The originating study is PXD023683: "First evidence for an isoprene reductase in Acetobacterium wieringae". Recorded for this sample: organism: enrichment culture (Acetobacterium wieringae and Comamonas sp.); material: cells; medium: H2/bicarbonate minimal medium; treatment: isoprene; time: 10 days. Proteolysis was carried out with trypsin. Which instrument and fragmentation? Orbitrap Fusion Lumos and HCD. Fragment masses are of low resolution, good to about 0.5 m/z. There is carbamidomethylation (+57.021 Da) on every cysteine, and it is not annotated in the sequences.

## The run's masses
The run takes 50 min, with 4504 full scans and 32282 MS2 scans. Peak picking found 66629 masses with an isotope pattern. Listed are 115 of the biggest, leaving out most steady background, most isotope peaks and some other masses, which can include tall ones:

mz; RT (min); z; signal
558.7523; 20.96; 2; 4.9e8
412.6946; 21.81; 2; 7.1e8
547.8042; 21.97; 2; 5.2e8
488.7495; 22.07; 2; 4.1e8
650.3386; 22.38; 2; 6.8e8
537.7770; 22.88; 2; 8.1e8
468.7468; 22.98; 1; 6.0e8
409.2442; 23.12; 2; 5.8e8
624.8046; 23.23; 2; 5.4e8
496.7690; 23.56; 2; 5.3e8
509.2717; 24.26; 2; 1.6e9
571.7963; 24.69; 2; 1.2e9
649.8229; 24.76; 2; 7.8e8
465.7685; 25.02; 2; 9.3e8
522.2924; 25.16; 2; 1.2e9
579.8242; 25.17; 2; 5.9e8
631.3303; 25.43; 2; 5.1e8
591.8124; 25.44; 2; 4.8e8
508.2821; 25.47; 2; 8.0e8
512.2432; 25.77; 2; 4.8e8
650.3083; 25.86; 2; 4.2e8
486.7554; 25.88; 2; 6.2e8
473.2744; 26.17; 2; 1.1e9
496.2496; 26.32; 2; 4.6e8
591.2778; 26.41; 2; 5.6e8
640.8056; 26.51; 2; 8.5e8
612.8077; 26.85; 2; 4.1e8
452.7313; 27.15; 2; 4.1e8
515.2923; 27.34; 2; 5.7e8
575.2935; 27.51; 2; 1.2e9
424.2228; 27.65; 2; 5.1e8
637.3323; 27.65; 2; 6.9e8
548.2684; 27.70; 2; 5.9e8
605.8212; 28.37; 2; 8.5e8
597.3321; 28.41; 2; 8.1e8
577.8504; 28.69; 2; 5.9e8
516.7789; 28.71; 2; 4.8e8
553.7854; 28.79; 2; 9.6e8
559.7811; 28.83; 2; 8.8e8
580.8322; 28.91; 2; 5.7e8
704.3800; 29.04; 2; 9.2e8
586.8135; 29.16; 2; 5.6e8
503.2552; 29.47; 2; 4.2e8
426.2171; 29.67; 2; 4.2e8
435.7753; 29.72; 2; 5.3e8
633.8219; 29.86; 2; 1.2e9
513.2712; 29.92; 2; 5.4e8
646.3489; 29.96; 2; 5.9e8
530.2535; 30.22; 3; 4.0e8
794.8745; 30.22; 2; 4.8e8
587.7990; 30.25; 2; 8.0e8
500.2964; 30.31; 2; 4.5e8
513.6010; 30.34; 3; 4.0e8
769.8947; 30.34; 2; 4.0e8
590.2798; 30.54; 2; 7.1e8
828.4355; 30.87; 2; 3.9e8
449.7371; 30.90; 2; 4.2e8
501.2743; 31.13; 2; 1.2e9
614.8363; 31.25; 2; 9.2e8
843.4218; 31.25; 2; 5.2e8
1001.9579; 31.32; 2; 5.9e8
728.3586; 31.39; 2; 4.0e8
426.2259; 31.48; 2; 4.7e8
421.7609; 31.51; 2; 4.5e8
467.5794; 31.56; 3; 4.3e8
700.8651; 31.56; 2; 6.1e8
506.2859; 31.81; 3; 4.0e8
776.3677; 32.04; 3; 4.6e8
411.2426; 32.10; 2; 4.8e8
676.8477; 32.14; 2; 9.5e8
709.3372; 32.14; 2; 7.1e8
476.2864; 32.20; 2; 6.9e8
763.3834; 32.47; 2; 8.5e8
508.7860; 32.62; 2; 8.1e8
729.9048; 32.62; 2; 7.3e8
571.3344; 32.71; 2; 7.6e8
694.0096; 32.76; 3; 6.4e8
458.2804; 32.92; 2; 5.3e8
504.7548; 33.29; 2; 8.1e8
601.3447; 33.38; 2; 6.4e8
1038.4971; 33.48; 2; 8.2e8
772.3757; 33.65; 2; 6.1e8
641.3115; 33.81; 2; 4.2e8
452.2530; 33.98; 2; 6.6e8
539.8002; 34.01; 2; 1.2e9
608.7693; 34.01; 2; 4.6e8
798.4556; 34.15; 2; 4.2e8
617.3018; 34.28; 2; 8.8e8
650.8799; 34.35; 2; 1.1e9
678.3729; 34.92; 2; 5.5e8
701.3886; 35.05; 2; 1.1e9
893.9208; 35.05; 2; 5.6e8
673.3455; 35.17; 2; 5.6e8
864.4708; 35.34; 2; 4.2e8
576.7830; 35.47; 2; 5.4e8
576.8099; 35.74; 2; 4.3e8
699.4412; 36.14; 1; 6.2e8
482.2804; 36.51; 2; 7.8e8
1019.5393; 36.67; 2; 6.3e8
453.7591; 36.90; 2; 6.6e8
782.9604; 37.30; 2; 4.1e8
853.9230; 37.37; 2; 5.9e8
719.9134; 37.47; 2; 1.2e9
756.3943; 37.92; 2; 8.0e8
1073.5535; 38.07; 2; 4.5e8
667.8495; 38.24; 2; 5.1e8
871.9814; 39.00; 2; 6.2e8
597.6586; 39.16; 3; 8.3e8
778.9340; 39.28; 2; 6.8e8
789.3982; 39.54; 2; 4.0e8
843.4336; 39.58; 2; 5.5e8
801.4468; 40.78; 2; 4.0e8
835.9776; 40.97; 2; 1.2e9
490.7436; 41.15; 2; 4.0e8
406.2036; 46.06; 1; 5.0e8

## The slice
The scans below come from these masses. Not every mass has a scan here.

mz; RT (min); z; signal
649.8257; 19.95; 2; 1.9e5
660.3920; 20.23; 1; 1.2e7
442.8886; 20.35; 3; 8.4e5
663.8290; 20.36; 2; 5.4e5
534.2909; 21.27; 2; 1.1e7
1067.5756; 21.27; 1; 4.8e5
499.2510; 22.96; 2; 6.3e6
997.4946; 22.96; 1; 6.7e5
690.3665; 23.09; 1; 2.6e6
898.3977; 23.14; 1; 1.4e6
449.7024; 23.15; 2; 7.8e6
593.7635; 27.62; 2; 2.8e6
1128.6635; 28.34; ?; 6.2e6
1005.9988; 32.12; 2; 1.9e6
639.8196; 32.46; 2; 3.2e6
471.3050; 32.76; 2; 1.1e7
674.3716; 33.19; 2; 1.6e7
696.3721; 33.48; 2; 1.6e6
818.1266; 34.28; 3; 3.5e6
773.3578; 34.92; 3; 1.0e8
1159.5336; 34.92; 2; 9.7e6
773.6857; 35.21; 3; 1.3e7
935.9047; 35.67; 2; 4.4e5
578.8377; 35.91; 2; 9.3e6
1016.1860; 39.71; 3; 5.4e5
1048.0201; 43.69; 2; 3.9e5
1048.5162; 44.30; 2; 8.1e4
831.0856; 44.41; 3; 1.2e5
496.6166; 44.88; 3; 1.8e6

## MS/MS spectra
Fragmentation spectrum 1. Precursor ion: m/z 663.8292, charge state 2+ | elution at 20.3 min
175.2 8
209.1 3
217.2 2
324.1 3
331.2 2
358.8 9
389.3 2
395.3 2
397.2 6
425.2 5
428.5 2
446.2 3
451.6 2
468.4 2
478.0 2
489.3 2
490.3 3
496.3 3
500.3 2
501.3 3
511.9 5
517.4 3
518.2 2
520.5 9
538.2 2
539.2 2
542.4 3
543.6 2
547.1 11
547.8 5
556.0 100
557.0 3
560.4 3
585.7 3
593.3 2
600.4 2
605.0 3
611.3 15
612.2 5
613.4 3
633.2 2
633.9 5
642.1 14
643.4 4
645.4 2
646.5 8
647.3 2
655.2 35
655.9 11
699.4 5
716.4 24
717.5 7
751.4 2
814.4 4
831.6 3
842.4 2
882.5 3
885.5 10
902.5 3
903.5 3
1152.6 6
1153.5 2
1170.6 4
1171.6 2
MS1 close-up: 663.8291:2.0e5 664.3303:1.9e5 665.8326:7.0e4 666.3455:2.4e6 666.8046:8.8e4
Explained peaks:
| m/z | ion |
|---|---|
| 175.2 | y1 |
| 716.4 | y6 |
| 358.8 | y6^2 |
| 831.6 | y7 |
| 902.5 | y8 |
| 520.5 | y9^2 |
| 556.0 | y10^2 |
| 217.2 | b2 |
| 425.2 | b4 |
| 496.3 | b5 |
| 611.3 | b6 |
| 882.5 | b9 |
| 1152.6 | b11 |
| 699.4 | y6-NH3 |
| 814.4 | y7-NH3 |
| 885.5 | y8-NH3 |
| 397.2 | a4 |
| 655.2 | prec-H2O^2 |
| 612.2 | b6 iso1 |
| 717.5 | y6 iso1 |
| 1153.5 | b11 iso1 |
ID: TDAHADSAINRR
Match probability: 99%
Competing matches: none

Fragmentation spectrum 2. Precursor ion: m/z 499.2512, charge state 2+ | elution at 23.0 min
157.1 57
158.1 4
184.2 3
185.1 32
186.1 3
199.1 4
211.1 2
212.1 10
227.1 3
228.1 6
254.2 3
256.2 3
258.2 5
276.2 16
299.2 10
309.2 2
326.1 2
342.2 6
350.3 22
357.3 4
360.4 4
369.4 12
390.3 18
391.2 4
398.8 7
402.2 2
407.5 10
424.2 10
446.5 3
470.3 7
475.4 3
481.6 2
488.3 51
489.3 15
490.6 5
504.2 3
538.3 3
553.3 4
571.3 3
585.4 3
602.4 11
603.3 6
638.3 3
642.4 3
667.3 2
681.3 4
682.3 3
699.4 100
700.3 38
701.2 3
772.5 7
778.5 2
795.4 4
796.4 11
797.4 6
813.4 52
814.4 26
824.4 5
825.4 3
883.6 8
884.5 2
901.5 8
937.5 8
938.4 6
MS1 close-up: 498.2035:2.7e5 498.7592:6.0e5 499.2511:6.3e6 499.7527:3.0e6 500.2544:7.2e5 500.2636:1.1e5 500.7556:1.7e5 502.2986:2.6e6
Explained peaks:
| m/z | ion |
|---|---|
| 276.2 | y2 |
| 391.2 | y3 |
| 488.3 | y4 |
| 602.4 | y5 |
| 699.4 | y6 |
| 350.3 | y6^2 |
| 813.4 | y7 |
| 407.5 | y7^2 |
| 185.1 | b2 |
| 299.2 | b3 |
| 258.2 | y2-H2O |
| 470.3 | y4-H2O |
| 585.4 | y5-NH3 |
| 681.3 | y6-H2O |
| 795.4 | y7-H2O |
| 796.4 | y7-NH3 |
| 157.1 | a2 |
| 489.3 | y4 iso1 |
| 603.3 | y5 iso1 |
| 700.3 | y6 iso1 |
| 797.4 | y7-NH3 iso1 |
| 814.4 | y7 iso1 |
ID: ALNPNPDEK
Match probability: 99%
Competing matches: none

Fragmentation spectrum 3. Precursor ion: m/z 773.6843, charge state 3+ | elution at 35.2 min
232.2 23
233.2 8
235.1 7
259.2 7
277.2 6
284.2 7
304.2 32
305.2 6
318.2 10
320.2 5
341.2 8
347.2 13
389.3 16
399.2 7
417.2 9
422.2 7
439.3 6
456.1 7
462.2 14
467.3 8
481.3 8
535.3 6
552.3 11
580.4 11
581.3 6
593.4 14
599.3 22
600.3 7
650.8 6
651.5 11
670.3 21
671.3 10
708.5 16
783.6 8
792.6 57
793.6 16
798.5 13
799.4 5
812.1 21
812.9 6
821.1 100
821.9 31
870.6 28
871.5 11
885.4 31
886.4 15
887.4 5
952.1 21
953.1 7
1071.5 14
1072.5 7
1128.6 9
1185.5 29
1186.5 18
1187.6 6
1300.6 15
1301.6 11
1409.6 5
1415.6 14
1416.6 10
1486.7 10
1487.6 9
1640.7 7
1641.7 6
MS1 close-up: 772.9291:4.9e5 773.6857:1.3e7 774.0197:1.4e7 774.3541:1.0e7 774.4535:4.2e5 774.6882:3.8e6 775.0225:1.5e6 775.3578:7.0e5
Explained peaks:
| m/z | ion |
|---|---|
| 232.2 | y2 |
| 347.2 | y3 |
| 462.2 | y4 |
| 599.3 | y5 |
| 670.3 | y6 |
| 798.5 | y7 |
| 885.4 | y8 |
| 1071.5 | y9 |
| 1128.6 | y10 |
| 1185.5 | y11 |
| 593.4 | y11^2 |
| 1300.6 | y12 |
| 650.8 | y12^2 |
| 1415.6 | y13 |
| 708.5 | y13^2 |
| 1486.7 | y14 |
| 792.6 | y15^2 |
| 1640.7 | y16 |
| 821.1 | y16^2 |
| 870.6 | y17^2 |
| 952.1 | y18^2 |
| 304.2 | b3 |
| 417.2 | b4 |
| 580.4 | b5 |
| 399.2 | b4-H2O |
| 389.3 | a4 |
| 552.3 | a5 |
| 600.3 | y5 iso1 |
| 671.3 | y6 iso1 |
| 799.4 | y7 iso1 |
| 886.4 | y8 iso1 |
| 1072.5 | y9 iso1 |
| 1186.5 | y11 iso1 |
| 1301.6 | y12 iso1 |
| 1416.6 | y13 iso1 |
| 1487.6 | y14 iso1 |
| 1641.7 | y16 iso1 |
ID: VGFIYVGPADDGGWSQAHDN[+0.9840]GR
Match probability: 98%
Competing matches: none

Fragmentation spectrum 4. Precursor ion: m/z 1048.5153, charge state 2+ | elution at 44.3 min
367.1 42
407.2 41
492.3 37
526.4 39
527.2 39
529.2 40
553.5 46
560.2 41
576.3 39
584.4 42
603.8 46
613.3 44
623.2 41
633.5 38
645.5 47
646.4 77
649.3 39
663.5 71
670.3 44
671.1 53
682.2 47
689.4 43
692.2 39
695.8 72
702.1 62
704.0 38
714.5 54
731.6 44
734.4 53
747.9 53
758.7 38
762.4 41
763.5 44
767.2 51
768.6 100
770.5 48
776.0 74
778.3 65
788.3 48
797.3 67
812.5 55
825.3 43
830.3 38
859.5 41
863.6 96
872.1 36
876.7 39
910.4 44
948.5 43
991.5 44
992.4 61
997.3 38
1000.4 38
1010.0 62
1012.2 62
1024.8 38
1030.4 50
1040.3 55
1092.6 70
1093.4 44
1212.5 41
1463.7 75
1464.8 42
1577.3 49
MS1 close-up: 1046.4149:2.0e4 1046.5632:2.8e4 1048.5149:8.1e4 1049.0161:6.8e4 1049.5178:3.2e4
Explained peaks:
| m/z | ion |
|---|---|
| 663.5 | y6 |
| 863.6 | y8 |
| 991.5 | y9 |
| 1092.6 | y10 |
| 1463.7 | y13 |
| 633.5 | b6 |
| 762.4 | y7 or b7 |
| 1093.4 | y10 iso1 |
| 1464.8 | y13 iso1 |
ID: AIN[+0.9840]GYIEEITQTVGQMAEK
Match probability: 65%
Competing matches: none

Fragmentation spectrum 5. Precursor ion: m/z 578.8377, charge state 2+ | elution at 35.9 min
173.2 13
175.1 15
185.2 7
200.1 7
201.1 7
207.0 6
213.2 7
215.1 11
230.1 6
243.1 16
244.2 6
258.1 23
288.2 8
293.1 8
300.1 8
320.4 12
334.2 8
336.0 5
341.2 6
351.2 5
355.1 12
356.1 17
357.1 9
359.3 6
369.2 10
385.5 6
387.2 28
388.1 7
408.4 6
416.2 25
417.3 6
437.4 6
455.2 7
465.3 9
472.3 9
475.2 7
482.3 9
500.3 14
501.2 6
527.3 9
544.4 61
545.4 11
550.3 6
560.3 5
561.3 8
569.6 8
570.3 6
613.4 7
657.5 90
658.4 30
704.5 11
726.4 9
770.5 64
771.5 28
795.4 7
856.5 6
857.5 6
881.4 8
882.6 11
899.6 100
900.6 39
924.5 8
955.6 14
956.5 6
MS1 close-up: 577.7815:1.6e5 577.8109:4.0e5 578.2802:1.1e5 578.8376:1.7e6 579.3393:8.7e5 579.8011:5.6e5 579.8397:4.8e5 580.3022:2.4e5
Explained peaks:
| m/z | ion |
|---|---|
| 175.1 | y1 |
| 288.2 | y2 |
| 416.2 | y3 |
| 544.4 | y4 |
| 657.5 | y5 |
| 770.5 | y6 |
| 899.6 | y7 |
| 258.1 | b3 |
| 387.2 | b4 |
| 500.3 | b5 |
| 613.4 | b6 |
| 527.3 | y4-NH3 |
| 369.2 | b4-H2O |
| 482.3 | b5-H2O |
| 230.1 | a3 |
| 359.3 | a4 |
| 472.3 | a5 |
| 388.1 | b4 iso1 |
| 417.3 | y3 iso1 |
| 501.2 | b5 iso1 |
| 545.4 | y4 iso1 |
| 658.4 | y5 iso1 |
| 771.5 | y6 iso1 |
| 900.6 | y7 iso1 |
ID: SGIEILQQIR
Match probability: 99%
Competing matches: none

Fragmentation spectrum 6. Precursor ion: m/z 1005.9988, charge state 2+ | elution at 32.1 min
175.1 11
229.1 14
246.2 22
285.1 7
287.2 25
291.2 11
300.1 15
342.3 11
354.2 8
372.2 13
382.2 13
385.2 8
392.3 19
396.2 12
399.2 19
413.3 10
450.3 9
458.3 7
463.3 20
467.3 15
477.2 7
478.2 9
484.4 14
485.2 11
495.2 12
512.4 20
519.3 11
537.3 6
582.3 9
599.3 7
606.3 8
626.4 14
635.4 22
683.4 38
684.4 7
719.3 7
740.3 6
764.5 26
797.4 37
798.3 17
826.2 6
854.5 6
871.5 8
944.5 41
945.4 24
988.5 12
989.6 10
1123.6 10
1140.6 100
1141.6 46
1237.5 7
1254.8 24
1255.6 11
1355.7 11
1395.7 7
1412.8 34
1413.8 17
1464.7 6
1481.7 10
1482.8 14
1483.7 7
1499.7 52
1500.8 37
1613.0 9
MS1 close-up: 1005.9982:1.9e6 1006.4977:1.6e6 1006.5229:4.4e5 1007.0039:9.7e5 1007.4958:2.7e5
Explained peaks:
| m/z | ion |
|---|---|
| 291.2 | y3 |
| 392.3 | y4 |
| 463.3 | y5 |
| 626.4 | y6 |
| 683.4 | y7 |
| 797.4 | y8 |
| 944.5 | y9 |
| 1140.6 | y11 |
| 1254.8 | y12 |
| 1355.7 | y13 |
| 1412.8 | y14 |
| 1499.7 | y15 |
| 1613.0 | y16 |
| 285.1 | b3 |
| 399.2 | b4 |
| 512.4 | b5 |
| 599.3 | b6 |
| 871.5 | b9 |
| 1123.6 | y11-NH3 |
| 1237.5 | y12-NH3 |
| 1395.7 | y14-NH3 |
| 1481.7 | y15-H2O |
| 1482.8 | y15-NH3 |
| 382.2 | b4-NH3 |
| 495.2 | b5-NH3 |
| 582.3 | b6-NH3 |
| 740.3 | b8-NH3 |
| 854.5 | b9-NH3 |
| 484.4 | a5 |
| 684.4 | y7 iso1 |
| 798.3 | y8 iso1 |
| 945.4 | y9 iso1 |
| 1141.6 | y11 iso1 |
| 1255.6 | y12 iso1 |
| 1413.8 | y14 iso1 |
| 1483.7 | y15-NH3 iso1 |
| 1500.8 | y15 iso1 |
ID: VANNLSGTNPVFNGYATSGK
Match probability: 99%
Competing matches: none

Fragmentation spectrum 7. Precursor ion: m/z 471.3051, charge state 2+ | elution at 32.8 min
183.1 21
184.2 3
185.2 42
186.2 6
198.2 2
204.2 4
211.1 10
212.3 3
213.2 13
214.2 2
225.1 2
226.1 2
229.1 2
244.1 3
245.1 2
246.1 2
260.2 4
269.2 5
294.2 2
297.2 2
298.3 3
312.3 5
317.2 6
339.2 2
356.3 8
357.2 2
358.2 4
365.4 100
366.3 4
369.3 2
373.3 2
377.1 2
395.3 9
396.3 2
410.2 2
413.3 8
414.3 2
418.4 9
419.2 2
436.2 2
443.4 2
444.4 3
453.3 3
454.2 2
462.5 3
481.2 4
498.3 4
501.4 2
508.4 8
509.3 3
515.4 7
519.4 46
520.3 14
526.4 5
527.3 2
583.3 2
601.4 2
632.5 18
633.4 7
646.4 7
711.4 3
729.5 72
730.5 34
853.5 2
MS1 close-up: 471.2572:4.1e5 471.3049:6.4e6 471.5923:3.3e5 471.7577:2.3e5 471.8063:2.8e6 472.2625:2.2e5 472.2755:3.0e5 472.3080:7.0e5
Explained peaks:
| m/z | ion |
|---|---|
| 204.2 | y2 |
| 317.2 | y3 |
| 418.4 | y4 |
| 519.4 | y5 |
| 260.2 | y5^2 |
| 632.5 | y6 |
| 729.5 | y7 |
| 365.4 | y7^2 |
| 213.2 | b2 |
| 501.4 | y5-H2O |
| 711.4 | y7-H2O |
| 356.3 | y7-H2O^2 |
| 185.2 | a2 |
| 395.3 | a4 |
| 419.2 | y4 iso1 |
| 520.3 | y5 iso1 |
| 633.4 | y6 iso1 |
| 730.5 | y7 iso1 |
ID: VLPITTIGK
Match probability: 95%
Competing matches: none

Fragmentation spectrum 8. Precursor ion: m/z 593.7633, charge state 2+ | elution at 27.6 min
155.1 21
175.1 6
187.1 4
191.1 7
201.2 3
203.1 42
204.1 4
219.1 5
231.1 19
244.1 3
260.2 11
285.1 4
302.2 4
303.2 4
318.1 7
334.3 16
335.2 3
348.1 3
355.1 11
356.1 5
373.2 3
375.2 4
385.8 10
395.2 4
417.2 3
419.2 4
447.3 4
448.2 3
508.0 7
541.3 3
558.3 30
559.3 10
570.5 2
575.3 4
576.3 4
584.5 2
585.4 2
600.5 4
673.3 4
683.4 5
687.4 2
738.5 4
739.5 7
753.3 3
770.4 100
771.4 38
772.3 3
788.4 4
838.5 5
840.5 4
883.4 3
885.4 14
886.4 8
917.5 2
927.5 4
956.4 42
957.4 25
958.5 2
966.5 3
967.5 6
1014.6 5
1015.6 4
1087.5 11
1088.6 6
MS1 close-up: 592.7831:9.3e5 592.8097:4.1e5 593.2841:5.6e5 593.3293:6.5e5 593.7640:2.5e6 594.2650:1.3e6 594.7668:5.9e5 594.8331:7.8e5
Explained peaks:
| m/z | ion |
|---|---|
| 175.1 | y1 |
| 395.2 | y3 |
| 558.3 | y4 |
| 673.3 | y5 |
| 770.4 | y6 |
| 385.8 | y6^2 |
| 885.4 | y7 |
| 956.4 | y8 |
| 1087.5 | y9 |
| 231.1 | b2 |
| 302.2 | b3 |
| 417.2 | b4 |
| 541.3 | y4-NH3 |
| 753.3 | y6-NH3 |
| 203.1 | a2 |
| 559.3 | y4 iso1 |
| 771.4 | y6 iso1 |
| 886.4 | y7 iso1 |
| 957.4 | y8 iso1 |
| 1088.6 | y9 iso1 |
ID: VMADPDYGYR
Match probability: 99%
Competing matches: none

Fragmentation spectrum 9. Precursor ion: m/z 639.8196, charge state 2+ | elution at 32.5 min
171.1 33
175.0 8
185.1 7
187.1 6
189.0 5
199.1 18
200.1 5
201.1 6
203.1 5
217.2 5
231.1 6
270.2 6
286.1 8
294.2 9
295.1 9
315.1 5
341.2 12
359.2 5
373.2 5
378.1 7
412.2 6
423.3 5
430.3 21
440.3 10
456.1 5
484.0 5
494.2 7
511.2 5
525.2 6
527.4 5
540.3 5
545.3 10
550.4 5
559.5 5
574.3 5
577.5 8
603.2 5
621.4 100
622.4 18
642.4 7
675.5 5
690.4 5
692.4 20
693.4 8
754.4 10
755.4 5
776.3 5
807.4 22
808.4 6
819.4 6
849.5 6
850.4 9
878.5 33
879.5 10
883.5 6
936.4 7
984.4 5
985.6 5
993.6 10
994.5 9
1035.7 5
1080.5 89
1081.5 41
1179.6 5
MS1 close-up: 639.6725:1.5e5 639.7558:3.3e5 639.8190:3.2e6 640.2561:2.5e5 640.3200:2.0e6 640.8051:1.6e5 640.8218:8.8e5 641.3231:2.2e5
Explained peaks:
| m/z | ion |
|---|---|
| 175.0 | y1 |
| 359.2 | y3 |
| 430.3 | y4 |
| 545.3 | y5 |
| 692.4 | y6 |
| 807.4 | y7 |
| 878.5 | y8 |
| 993.6 | y9 |
| 1080.5 | y10 |
| 1179.6 | y11 |
| 199.1 | b2 |
| 286.1 | b3 |
| 849.5 | b8 |
| 270.2 | y2-H2O |
| 341.2 | y3-H2O |
| 412.2 | y4-H2O |
| 171.1 | a2 |
| 373.2 | a4 |
| 693.4 | y6 iso1 |
| 808.4 | y7 iso1 |
| 879.5 | y8 iso1 |
| 1081.5 | y10 iso1 |
ID: VVSDADFDAALR
Match probability: 99%
Competing matches: none

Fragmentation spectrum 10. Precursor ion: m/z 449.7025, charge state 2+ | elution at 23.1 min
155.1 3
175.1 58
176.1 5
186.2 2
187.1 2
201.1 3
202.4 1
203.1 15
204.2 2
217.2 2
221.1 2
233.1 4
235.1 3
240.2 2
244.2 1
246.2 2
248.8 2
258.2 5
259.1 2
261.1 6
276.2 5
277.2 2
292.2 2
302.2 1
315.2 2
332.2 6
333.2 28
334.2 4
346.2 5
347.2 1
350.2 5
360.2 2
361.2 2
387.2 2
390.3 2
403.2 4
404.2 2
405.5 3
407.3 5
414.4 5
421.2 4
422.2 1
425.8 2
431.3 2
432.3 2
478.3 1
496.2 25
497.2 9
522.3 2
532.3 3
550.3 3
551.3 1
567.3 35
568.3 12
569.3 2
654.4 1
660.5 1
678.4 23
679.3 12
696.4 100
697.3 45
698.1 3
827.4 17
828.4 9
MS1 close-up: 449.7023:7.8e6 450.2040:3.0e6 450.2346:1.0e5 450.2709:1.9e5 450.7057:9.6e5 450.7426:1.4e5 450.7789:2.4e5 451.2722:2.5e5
Explained peaks:
| m/z | ion |
|---|---|
| 276.2 | y2 |
| 333.2 | y3 |
| 496.2 | y4 |
| 567.3 | y5 |
| 696.4 | y6 |
| 827.4 | y7 |
| 414.4 | y7^2 |
| 203.1 | b2 |
| 332.2 | b3 |
| 403.2 | b4 |
| 258.2 | y2-H2O |
| 315.2 | y3-H2O |
| 550.3 | y5-NH3 |
| 678.4 | y6-H2O |
| 175.1 | a2 |
| 404.2 | b4 iso1 |
| 497.2 | y4 iso1 |
| 551.3 | y5-NH3 iso1 |
| 568.3 | y5 iso1 |
| 697.3 | y6 iso1 |
| 828.4 | y7 iso1 |
ID: AMEAYGEK
Match probability: 99%
Competing matches: none

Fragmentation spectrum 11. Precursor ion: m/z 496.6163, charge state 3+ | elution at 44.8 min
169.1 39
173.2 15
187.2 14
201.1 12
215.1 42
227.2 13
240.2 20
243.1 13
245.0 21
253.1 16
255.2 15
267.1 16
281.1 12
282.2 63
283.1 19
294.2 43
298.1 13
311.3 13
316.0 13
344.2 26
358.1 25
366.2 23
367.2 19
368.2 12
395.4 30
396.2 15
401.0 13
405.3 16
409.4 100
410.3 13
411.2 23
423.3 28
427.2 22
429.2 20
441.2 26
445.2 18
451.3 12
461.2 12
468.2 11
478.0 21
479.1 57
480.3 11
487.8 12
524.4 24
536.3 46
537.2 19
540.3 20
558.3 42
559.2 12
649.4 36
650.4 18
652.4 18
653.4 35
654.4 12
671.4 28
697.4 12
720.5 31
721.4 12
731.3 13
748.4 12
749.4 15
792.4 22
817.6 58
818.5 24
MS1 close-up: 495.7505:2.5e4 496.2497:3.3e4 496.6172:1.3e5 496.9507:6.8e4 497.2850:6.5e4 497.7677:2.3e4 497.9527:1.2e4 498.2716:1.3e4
Explained peaks:
| m/z | ion |
|---|---|
| 294.2 | y2 |
| 423.3 | y3 |
| 536.3 | y4 |
| 649.4 | y5 |
| 720.5 | y6 |
| 817.6 | y7 |
| 409.4 | y7^2 |
| 429.2 | b4 |
| 558.3 | b5 |
| 671.4 | b6 |
| 405.3 | y3-H2O |
| 540.3 | b5-H2O |
| 187.2 | a2 |
| 215.1 | b2 or b4^2 |
| 537.2 | y4 iso1 |
| 559.2 | b5 iso1 |
| 650.4 | y5 iso1 |
| 721.4 | y6 iso1 |
| 818.5 | y7 iso1 |
ID: LTVDEIPAILEKF
Match probability: 99%
Competing matches: none

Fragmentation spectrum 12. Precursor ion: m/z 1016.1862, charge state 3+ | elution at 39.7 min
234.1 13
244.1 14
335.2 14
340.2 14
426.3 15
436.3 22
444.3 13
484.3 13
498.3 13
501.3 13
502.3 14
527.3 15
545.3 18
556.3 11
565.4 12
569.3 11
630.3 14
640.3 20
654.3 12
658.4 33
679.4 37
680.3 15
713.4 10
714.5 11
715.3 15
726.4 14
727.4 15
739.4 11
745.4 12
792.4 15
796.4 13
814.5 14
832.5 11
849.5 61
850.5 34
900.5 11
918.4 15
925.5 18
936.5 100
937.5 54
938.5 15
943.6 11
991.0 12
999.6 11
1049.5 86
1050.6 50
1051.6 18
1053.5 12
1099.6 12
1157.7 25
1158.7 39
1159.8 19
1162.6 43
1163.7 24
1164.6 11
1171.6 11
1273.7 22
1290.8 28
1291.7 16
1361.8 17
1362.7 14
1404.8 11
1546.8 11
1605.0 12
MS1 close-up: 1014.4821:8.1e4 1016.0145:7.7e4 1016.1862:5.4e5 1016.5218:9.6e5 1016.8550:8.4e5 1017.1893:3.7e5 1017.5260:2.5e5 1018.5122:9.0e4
Explained peaks:
| m/z | ion |
|---|---|
| 234.1 | y2 |
| 335.2 | y3 |
| 436.3 | y4 |
| 565.4 | y5 |
| 679.4 | y6 |
| 340.2 | y6^2 |
| 792.4 | y7 |
| 849.5 | y8 |
| 936.5 | y9 |
| 1049.5 | y10 |
| 1162.6 | y11 |
| 1290.8 | y12 |
| 1361.8 | y13 |
| 1605.0 | y15 |
| 502.3 | b5 |
| 658.4 | b7 |
| 745.4 | b8 |
| 832.5 | b9 |
| 1171.6 | b12 |
| 999.6 | b20^2 |
| 918.4 | y9-H2O |
| 484.3 | b5-H2O |
| 640.3 | b7-H2O |
| 727.4 | b8-H2O |
| 814.5 | b9-H2O |
| 680.3 | y6 iso1 |
| 850.5 | y8 iso1 |
| 937.5 | y9 iso1 |
| 1050.6 | y10 iso1 |
| 1163.7 | y11 iso1 |
| 1291.7 | y12 iso1 |
| 1362.7 | y13 iso1 |
ID: ITSAEGVSSPLEGTLDQAQLLSGINETTSK
Match probability: 99%
Competing matches: none

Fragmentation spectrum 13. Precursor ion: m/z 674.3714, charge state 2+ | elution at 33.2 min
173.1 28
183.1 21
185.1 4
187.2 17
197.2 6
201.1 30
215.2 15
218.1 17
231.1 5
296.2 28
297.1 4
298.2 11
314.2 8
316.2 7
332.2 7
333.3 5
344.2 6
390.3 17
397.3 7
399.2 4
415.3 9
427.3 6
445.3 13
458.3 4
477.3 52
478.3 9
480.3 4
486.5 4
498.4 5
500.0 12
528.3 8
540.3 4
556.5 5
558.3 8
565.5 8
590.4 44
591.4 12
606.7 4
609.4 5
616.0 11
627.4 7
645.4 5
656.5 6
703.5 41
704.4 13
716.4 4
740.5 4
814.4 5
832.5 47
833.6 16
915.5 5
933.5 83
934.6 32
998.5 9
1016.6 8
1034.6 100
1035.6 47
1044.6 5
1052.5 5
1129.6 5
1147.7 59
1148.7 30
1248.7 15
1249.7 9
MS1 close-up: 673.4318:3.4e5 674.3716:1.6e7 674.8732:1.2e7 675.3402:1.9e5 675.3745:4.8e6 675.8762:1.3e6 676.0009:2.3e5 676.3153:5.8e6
Explained peaks:
| m/z | ion |
|---|---|
| 218.1 | y2 |
| 333.3 | y3 |
| 390.3 | y4 |
| 477.3 | y5 |
| 590.4 | y6 |
| 703.5 | y7 |
| 832.5 | y8 |
| 933.5 | y9 |
| 1034.6 | y10 |
| 1147.7 | y11 |
| 1248.7 | y12 |
| 201.1 | b2 |
| 314.2 | b3 |
| 415.3 | b4 |
| 645.4 | b6 |
| 316.2 | y3-NH3 |
| 814.4 | y8-H2O |
| 915.5 | y9-H2O |
| 458.3 | y9-H2O^2 |
| 1016.6 | y10-H2O |
| 1129.6 | y11-H2O |
| 616.0 | y12-H2O^2 |
| 183.1 | b2-H2O |
| 296.2 | b3-H2O |
| 397.3 | b4-H2O |
| 498.4 | b5-H2O |
| 627.4 | b6-H2O |
| 740.5 | b7-H2O |
| 173.1 | a2 |
| 478.3 | y5 iso1 |
| 591.4 | y6 iso1 |
| 704.4 | y7 iso1 |
| 833.6 | y8 iso1 |
| 934.6 | y9 iso1 |
| 1035.6 | y10 iso1 |
| 1148.7 | y11 iso1 |
| 1249.7 | y12 iso1 |
ID: VTLTTEIISGDAK
Match probability: 99%
Competing matches: none

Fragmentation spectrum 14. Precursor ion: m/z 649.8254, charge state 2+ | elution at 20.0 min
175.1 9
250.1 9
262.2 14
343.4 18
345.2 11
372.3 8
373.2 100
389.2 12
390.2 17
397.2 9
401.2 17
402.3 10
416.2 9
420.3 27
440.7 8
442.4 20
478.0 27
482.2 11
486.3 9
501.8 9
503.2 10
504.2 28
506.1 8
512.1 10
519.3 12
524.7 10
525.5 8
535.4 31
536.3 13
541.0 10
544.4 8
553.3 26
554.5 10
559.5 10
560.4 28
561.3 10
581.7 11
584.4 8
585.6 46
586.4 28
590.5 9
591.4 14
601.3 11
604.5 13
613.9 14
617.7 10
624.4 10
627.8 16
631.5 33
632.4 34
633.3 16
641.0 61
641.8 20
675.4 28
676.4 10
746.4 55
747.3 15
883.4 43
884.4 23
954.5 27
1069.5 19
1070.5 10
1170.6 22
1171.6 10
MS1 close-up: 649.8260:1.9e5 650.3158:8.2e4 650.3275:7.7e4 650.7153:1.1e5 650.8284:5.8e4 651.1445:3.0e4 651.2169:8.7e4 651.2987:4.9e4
Explained peaks:
| m/z | ion |
|---|---|
| 175.1 | y1 |
| 560.4 | y5 |
| 675.4 | y6 |
| 746.4 | y7 |
| 883.4 | y8 |
| 442.4 | y8^2 |
| 954.5 | y9 |
| 1069.5 | y10 |
| 535.4 | y10^2 |
| 1170.6 | y11 |
| 585.6 | y11^2 |
| 345.2 | b3 |
| 416.2 | b4 |
| 553.3 | b5 |
| 624.4 | b6 |
| 641.0 | prec-H2O^2 |
| 554.5 | b5 iso1 |
| 561.3 | y5 iso1 |
| 676.4 | y6 iso1 |
| 747.3 | y7 iso1 |
| 884.4 | y8 iso1 |
| 1070.5 | y10 iso1 |
| 1171.6 | y11 iso1 |
ID: KTDAHADSAINR
Match probability: 99%
Competing matches: none

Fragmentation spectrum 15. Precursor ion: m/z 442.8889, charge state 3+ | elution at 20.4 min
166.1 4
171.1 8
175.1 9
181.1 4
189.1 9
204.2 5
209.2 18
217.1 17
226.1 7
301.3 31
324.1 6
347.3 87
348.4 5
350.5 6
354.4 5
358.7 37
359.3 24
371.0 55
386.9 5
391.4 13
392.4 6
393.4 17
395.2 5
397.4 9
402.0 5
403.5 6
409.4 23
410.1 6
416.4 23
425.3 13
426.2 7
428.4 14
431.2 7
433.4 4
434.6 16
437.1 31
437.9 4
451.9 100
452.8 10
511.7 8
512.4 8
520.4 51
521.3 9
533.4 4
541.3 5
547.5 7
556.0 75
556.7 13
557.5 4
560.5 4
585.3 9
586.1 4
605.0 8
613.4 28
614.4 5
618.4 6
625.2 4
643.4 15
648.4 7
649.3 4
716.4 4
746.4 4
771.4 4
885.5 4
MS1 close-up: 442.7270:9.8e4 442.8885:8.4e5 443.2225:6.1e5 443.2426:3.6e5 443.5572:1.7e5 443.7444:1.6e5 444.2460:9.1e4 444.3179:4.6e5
The same neutral mass as scan 1, in a different charge state and at about the same time. Shared peaks include that scan's b2, b4, y1, y6, y6^2, y9^2 and y10^2.
Explained peaks:
| m/z | ion |
|---|---|
| 175.1 | y1 |
| 716.4 | y6 |
| 358.7 | y6^2 |
| 416.4 | y7^2 |
| 451.9 | y8^2 |
| 520.4 | y9^2 |
| 347.3 | y9^3 |
| 556.0 | y10^2 |
| 371.0 | y10^3 |
| 613.4 | y11^2 |
| 409.4 | y11^3 |
| 217.1 | b2 |
| 425.3 | b4 |
| 428.4 | y3-NH3 |
| 541.3 | y4-NH3 |
| 189.1 | a2 |
| 437.1 | prec-H2O^3 |
ID: TDAHADSAINRR
Match probability: 99%
Competing matches: none

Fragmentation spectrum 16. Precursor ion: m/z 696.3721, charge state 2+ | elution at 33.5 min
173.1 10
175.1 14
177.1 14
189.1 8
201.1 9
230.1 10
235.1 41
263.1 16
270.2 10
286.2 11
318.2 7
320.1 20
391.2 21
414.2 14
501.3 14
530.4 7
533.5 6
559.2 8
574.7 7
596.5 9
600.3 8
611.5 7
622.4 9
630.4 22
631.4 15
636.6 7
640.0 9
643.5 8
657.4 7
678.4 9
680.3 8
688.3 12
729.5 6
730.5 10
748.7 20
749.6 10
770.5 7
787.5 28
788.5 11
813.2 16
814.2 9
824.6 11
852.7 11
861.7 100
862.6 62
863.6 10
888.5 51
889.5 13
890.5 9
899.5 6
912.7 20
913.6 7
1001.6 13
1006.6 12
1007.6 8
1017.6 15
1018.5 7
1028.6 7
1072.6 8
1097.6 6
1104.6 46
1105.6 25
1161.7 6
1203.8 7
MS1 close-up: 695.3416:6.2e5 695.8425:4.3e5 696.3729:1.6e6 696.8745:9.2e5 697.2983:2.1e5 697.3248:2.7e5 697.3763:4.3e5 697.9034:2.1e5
Explained peaks:
| m/z | ion |
|---|---|
| 175.1 | y1 |
| 530.4 | y4 |
| 643.5 | y5 |
| 730.5 | y6 |
| 787.5 | y7 |
| 888.5 | y8 |
| 1017.6 | y9 |
| 1104.6 | y10 |
| 1203.8 | y11 |
| 189.1 | b2 |
| 770.5 | y7-NH3 |
| 270.2 | b3-H2O |
| 788.5 | y7 iso1 |
| 889.5 | y8 iso1 |
| 1018.5 | y9 iso1 |
| 1105.6 | y10 iso1 |
ID: TSVSETGSIELLR
Match probability: 99%
Competing matches: none

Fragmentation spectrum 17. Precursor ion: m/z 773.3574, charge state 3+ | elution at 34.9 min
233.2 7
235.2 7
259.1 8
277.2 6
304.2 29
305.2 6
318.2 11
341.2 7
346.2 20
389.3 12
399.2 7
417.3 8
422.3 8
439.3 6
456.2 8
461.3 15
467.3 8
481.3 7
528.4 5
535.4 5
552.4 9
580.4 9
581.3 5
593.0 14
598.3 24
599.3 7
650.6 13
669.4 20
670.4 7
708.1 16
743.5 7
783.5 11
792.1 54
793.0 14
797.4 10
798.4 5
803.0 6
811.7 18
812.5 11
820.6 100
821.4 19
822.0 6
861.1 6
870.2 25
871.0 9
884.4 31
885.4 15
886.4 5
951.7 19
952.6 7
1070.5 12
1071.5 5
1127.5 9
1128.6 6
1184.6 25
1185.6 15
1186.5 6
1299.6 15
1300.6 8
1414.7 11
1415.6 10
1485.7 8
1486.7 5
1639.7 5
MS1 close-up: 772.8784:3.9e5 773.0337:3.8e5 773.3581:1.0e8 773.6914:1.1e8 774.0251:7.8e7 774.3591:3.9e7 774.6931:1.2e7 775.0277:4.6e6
Against scan 3, the neutral mass is about 0.98 Da lighter. Recurring here: that scan's b5, y11^2, y12^2, y13^2, y15^2, y16^2, y17^2 and y18^2.
Explained peaks:
| m/z | ion |
|---|---|
| 346.2 | y3 |
| 461.3 | y4 |
| 598.3 | y5 |
| 669.4 | y6 |
| 797.4 | y7 |
| 884.4 | y8 |
| 1070.5 | y9 |
| 1127.5 | y10 |
| 1184.6 | y11 |
| 593.0 | y11^2 |
| 1299.6 | y12 |
| 650.6 | y12^2 |
| 1414.7 | y13 |
| 708.1 | y13^2 |
| 1485.7 | y14 |
| 743.5 | y14^2 |
| 792.1 | y15^2 |
| 528.4 | y15^3 |
| 1639.7 | y16 |
| 820.6 | y16^2 |
| 870.2 | y17^2 |
| 951.7 | y18^2 |
| 304.2 | b3 |
| 417.3 | b4 |
| 580.4 | b5 |
| 389.3 | a4 |
| 552.4 | a5 |
| 599.3 | y5 iso1 |
| 670.4 | y6 iso1 |
| 798.4 | y7 iso1 |
| 885.4 | y8 iso1 |
| 1071.5 | y9 iso1 |
| 1128.6 | y10 iso1 |
| 1185.6 | y11 iso1 |
| 1300.6 | y12 iso1 |
| 1415.6 | y13 iso1 |
| 1486.7 | y14 iso1 |
ID: VGFIYVGPADDGGWSQAHDNGR
Match probability: 99%
Competing matches: none

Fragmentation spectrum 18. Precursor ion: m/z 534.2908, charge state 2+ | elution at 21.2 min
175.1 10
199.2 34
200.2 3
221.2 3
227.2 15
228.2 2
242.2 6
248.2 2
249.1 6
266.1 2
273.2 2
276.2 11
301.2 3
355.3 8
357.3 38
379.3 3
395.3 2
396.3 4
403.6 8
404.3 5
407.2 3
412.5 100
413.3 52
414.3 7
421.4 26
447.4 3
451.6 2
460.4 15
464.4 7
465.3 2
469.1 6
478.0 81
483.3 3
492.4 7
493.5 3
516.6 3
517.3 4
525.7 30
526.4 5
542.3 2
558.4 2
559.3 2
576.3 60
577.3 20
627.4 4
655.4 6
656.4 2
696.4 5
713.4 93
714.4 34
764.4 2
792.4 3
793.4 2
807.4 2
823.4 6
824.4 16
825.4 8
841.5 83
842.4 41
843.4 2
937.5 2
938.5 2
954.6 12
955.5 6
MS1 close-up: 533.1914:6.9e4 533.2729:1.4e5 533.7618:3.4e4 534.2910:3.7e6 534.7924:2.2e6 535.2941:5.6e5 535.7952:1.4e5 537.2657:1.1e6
Explained peaks:
| m/z | ion |
|---|---|
| 175.1 | y1 |
| 276.2 | y2 |
| 576.3 | y4 |
| 713.4 | y5 |
| 357.3 | y5^2 |
| 841.5 | y6 |
| 421.4 | y6^2 |
| 954.6 | y7 |
| 478.0 | y7^2 |
| 227.2 | b2 |
| 355.3 | b3 |
| 492.4 | b4 |
| 655.4 | b5 |
| 792.4 | b6 |
| 395.3 | y3-H2O |
| 396.3 | y3-NH3 |
| 558.4 | y4-H2O |
| 559.3 | y4-NH3 |
| 696.4 | y5-NH3 |
| 823.4 | y6-H2O |
| 824.4 | y6-NH3 |
| 937.5 | y7-NH3 |
| 199.2 | a2 |
| 464.4 | a4 |
| 627.4 | a5 |
| 525.7 | prec-H2O^2 |
| 493.5 | b4 iso1 |
| 577.3 | y4 iso1 |
| 656.4 | b5 iso1 |
| 714.4 | y5 iso1 |
| 825.4 | y6-NH3 iso1 |
| 842.4 | y6 iso1 |
| 955.5 | y7 iso1 |
ID: ILQHYHTR
Match probability: 99%
Competing matches: none

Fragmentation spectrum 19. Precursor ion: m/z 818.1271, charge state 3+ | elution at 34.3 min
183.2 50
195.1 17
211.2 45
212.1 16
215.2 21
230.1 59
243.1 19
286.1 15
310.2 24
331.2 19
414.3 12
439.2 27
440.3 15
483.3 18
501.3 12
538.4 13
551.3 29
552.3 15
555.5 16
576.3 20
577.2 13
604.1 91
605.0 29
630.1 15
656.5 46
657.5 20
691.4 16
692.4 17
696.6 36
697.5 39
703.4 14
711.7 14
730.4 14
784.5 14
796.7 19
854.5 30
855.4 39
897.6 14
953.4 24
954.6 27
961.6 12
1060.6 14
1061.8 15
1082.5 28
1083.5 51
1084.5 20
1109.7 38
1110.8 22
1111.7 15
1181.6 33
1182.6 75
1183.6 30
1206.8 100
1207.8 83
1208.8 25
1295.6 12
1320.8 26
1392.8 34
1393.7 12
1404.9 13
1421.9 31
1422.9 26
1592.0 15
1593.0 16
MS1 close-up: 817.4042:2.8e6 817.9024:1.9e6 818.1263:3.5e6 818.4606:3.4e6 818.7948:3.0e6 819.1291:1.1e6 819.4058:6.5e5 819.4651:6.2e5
Explained peaks:
| m/z | ion |
|---|---|
| 656.5 | y6 |
| 784.5 | y7 |
| 897.6 | y8 |
| 1109.7 | y10 |
| 555.5 | y10^2 |
| 1206.8 | y11 |
| 604.1 | y11^2 |
| 1320.8 | y12 |
| 1421.9 | y13 |
| 1592.0 | y15 |
| 796.7 | y15^2 |
| 230.1 | b2 |
| 331.2 | b3 |
| 711.7 | y13^2 or b14-H2O^2 |
| 657.5 | y6 iso1 |
| 1110.8 | y10 iso1 |
| 1207.8 | y11 iso1 |
| 1422.9 | y13 iso1 |
| 1593.0 | y15 iso1 |
ID: TQTLSQ[+0.9840]TVAVTNPPDLKPLTVVK picked at isotope +1
Match probability: 45%
Competing matches: TQTLSQTVAVTN[+0.9840]PPDLKPLTVVK picked at isotope +1 (40%)

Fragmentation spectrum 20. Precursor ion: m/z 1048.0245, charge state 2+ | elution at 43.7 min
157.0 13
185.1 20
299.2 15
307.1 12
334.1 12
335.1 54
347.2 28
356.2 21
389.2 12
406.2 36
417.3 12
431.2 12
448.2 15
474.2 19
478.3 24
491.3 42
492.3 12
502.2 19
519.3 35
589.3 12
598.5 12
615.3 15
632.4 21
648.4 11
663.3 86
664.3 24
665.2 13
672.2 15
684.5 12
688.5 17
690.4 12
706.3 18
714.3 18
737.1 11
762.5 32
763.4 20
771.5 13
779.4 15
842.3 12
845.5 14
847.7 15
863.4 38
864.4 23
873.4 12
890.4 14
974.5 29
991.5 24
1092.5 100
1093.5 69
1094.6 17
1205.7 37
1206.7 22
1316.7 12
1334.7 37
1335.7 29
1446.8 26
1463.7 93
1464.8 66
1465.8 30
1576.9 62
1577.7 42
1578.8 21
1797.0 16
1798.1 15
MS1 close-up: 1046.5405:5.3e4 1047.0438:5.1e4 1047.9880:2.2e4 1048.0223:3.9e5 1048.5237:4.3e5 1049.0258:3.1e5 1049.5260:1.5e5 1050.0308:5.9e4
Explained peaks:
| m/z | ion |
|---|---|
| 347.2 | y3 |
| 478.3 | y4 |
| 663.3 | y6 |
| 762.5 | y7 |
| 863.4 | y8 |
| 991.5 | y9 |
| 1092.5 | y10 |
| 1205.7 | y11 |
| 1334.7 | y12 |
| 1463.7 | y13 |
| 1576.9 | y14 |
| 1797.0 | y16 |
| 185.1 | b2 |
| 299.2 | b3 |
| 356.2 | b4 |
| 519.3 | b5 |
| 632.4 | b6 |
| 890.4 | b8 |
| 589.3 | y5-NH3 |
| 845.5 | y8-H2O |
| 974.5 | y9-NH3 |
| 502.2 | b5-NH3 |
| 615.3 | b6-NH3 |
| 873.4 | b8-NH3 |
| 157.0 | a2 |
| 491.3 | a5 |
| 1316.7 | y12-H2O or b12-NH3 |
| 664.3 | y6 iso1 |
| 763.4 | y7 iso1 |
| 864.4 | y8 iso1 |
| 1093.5 | y10 iso1 |
| 1206.7 | y11 iso1 |
| 1335.7 | y12 iso1 |
| 1464.8 | y13 iso1 |
| 1577.7 | y14 iso1 |
| 1798.1 | y16 iso1 |
ID: AINGYIEEITQTVGQMAEK
Match probability: 99%
Competing matches: none

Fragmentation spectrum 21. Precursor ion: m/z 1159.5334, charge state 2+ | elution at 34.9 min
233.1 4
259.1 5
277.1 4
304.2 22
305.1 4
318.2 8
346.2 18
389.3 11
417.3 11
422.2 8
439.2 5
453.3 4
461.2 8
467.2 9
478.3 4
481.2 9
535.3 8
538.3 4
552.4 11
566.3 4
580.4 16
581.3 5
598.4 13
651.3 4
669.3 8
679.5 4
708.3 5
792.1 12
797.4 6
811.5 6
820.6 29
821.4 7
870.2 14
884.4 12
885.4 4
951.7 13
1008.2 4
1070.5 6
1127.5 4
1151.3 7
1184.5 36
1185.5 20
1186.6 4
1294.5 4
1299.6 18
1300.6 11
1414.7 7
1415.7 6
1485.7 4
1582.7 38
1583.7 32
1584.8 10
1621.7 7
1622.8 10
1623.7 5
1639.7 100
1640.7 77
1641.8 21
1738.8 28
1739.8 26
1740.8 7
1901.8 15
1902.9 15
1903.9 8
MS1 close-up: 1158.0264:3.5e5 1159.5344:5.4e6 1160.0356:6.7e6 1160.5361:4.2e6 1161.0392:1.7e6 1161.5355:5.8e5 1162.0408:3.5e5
Same neutral mass as scan 17, at another charge and at about the same time. Shared peaks include that scan's y12, y13, y14, y15^2, y16, y16^2, y17^2 and y18^2.
Explained peaks:
| m/z | ion |
|---|---|
| 346.2 | y3 |
| 461.2 | y4 |
| 598.4 | y5 |
| 669.3 | y6 |
| 797.4 | y7 |
| 884.4 | y8 |
| 1070.5 | y9 |
| 1127.5 | y10 |
| 1184.5 | y11 |
| 1299.6 | y12 |
| 1414.7 | y13 |
| 1485.7 | y14 |
| 1582.7 | y15 |
| 792.1 | y15^2 |
| 1639.7 | y16 |
| 820.6 | y16^2 |
| 1738.8 | y17 |
| 870.2 | y17^2 |
| 1901.8 | y18 |
| 951.7 | y18^2 |
| 1008.2 | y19^2 |
| 304.2 | b3 |
| 417.3 | b4 |
| 580.4 | b5 |
| 679.5 | b6 |
| 1621.7 | y16-H2O |
| 1622.8 | y16-NH3 |
| 811.5 | y16-H2O^2 |
| 389.3 | a4 |
| 552.4 | a5 |
| 885.4 | y8 iso1 |
| 1185.5 | y11 iso1 |
| 1300.6 | y12 iso1 |
| 1415.7 | y13 iso1 |
| 1583.7 | y15 iso1 |
| 1623.7 | y16-NH3 iso1 |
| 1640.7 | y16 iso1 |
| 1739.8 | y17 iso1 |
| 1902.9 | y18 iso1 |
ID: VGFIYVGPADDGGWSQAHDNGR
Match probability: 99%
Competing matches: none

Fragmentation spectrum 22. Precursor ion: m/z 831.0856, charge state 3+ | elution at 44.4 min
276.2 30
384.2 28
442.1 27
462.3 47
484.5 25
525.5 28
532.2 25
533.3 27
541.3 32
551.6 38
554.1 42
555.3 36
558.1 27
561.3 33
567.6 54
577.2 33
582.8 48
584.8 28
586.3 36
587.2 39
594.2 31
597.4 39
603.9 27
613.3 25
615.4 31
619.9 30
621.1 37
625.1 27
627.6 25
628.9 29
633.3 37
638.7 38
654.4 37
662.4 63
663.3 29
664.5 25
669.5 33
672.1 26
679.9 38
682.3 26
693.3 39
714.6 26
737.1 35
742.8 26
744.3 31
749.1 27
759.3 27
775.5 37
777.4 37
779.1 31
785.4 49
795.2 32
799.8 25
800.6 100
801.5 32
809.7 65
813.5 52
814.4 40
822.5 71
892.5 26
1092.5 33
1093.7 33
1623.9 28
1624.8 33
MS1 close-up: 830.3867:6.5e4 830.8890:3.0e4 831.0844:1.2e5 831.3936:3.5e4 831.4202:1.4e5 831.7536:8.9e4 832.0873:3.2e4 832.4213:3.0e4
Explained peaks:
| m/z | ion |
|---|---|
| 276.2 | y2 |
| 462.3 | y4 |
| 561.3 | y5 |
| 662.4 | y6 |
| 775.5 | y7 |
| 597.4 | y11^2 |
| 384.2 | b4 |
| 693.3 | b14^2 |
| 749.1 | b15-H2O^2 |
| 584.8 | b12-H2O^2 or b12-NH3^2 |
| 663.3 | y6 iso1 |
ID: LAQAGINMTAVDLSEAMLTVADEK
Match probability: 85%
Competing matches: none

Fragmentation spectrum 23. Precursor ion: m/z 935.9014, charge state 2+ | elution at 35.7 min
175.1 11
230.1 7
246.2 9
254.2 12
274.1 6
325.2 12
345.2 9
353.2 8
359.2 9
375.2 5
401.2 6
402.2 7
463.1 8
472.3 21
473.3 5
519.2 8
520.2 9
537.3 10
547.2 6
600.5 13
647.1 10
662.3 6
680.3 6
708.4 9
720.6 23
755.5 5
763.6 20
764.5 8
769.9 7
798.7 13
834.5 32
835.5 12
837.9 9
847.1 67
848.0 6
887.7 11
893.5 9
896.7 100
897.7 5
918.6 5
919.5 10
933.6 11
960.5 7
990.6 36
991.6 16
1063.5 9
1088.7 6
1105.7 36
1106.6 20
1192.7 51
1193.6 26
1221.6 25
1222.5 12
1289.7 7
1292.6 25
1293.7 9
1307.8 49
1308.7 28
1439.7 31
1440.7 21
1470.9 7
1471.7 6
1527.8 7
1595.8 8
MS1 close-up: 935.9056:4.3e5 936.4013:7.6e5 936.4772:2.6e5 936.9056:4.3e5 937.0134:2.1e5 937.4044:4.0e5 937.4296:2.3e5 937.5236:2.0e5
Explained peaks: nothing assigned
ID: no peptide assigned

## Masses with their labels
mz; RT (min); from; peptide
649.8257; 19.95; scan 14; KTDAHADSAINR
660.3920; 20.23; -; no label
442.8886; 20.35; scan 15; TDAHADSAINRR
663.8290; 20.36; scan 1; TDAHADSAINRR
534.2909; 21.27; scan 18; ILQHYHTR
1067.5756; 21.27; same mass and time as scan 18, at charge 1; ILQHYHTR
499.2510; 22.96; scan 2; ALNPNPDEK
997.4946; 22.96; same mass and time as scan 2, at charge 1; ALNPNPDEK
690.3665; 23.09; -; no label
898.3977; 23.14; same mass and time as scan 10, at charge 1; AMEAYGEK
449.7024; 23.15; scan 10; AMEAYGEK
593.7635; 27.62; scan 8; VMADPDYGYR
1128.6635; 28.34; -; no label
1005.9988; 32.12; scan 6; VANNLSGTNPVFNGYATSGK
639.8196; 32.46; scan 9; VVSDADFDAALR
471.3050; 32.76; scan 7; VLPITTIGK
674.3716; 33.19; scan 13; VTLTTEIISGDAK
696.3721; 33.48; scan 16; TSVSETGSIELLR
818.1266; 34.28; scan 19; TQTLSQ[+0.9840]TVAVTNPPDLKPLTVVK picked at isotope +1 (uncertain)
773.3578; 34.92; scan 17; VGFIYVGPADDGGWSQAHDNGR
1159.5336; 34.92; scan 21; VGFIYVGPADDGGWSQAHDNGR
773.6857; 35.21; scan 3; VGFIYVGPADDGGWSQAHDN[+0.9840]GR
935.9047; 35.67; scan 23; no label
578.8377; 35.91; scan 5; SGIEILQQIR
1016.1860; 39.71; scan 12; ITSAEGVSSPLEGTLDQAQLLSGINETTSK
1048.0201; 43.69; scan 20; AINGYIEEITQTVGQMAEK
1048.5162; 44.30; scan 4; AIN[+0.9840]GYIEEITQTVGQMAEK (uncertain)
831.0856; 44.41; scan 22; LAQAGINMTAVDLSEAMLTVADEK
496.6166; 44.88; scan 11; LTVDEIPAILEKF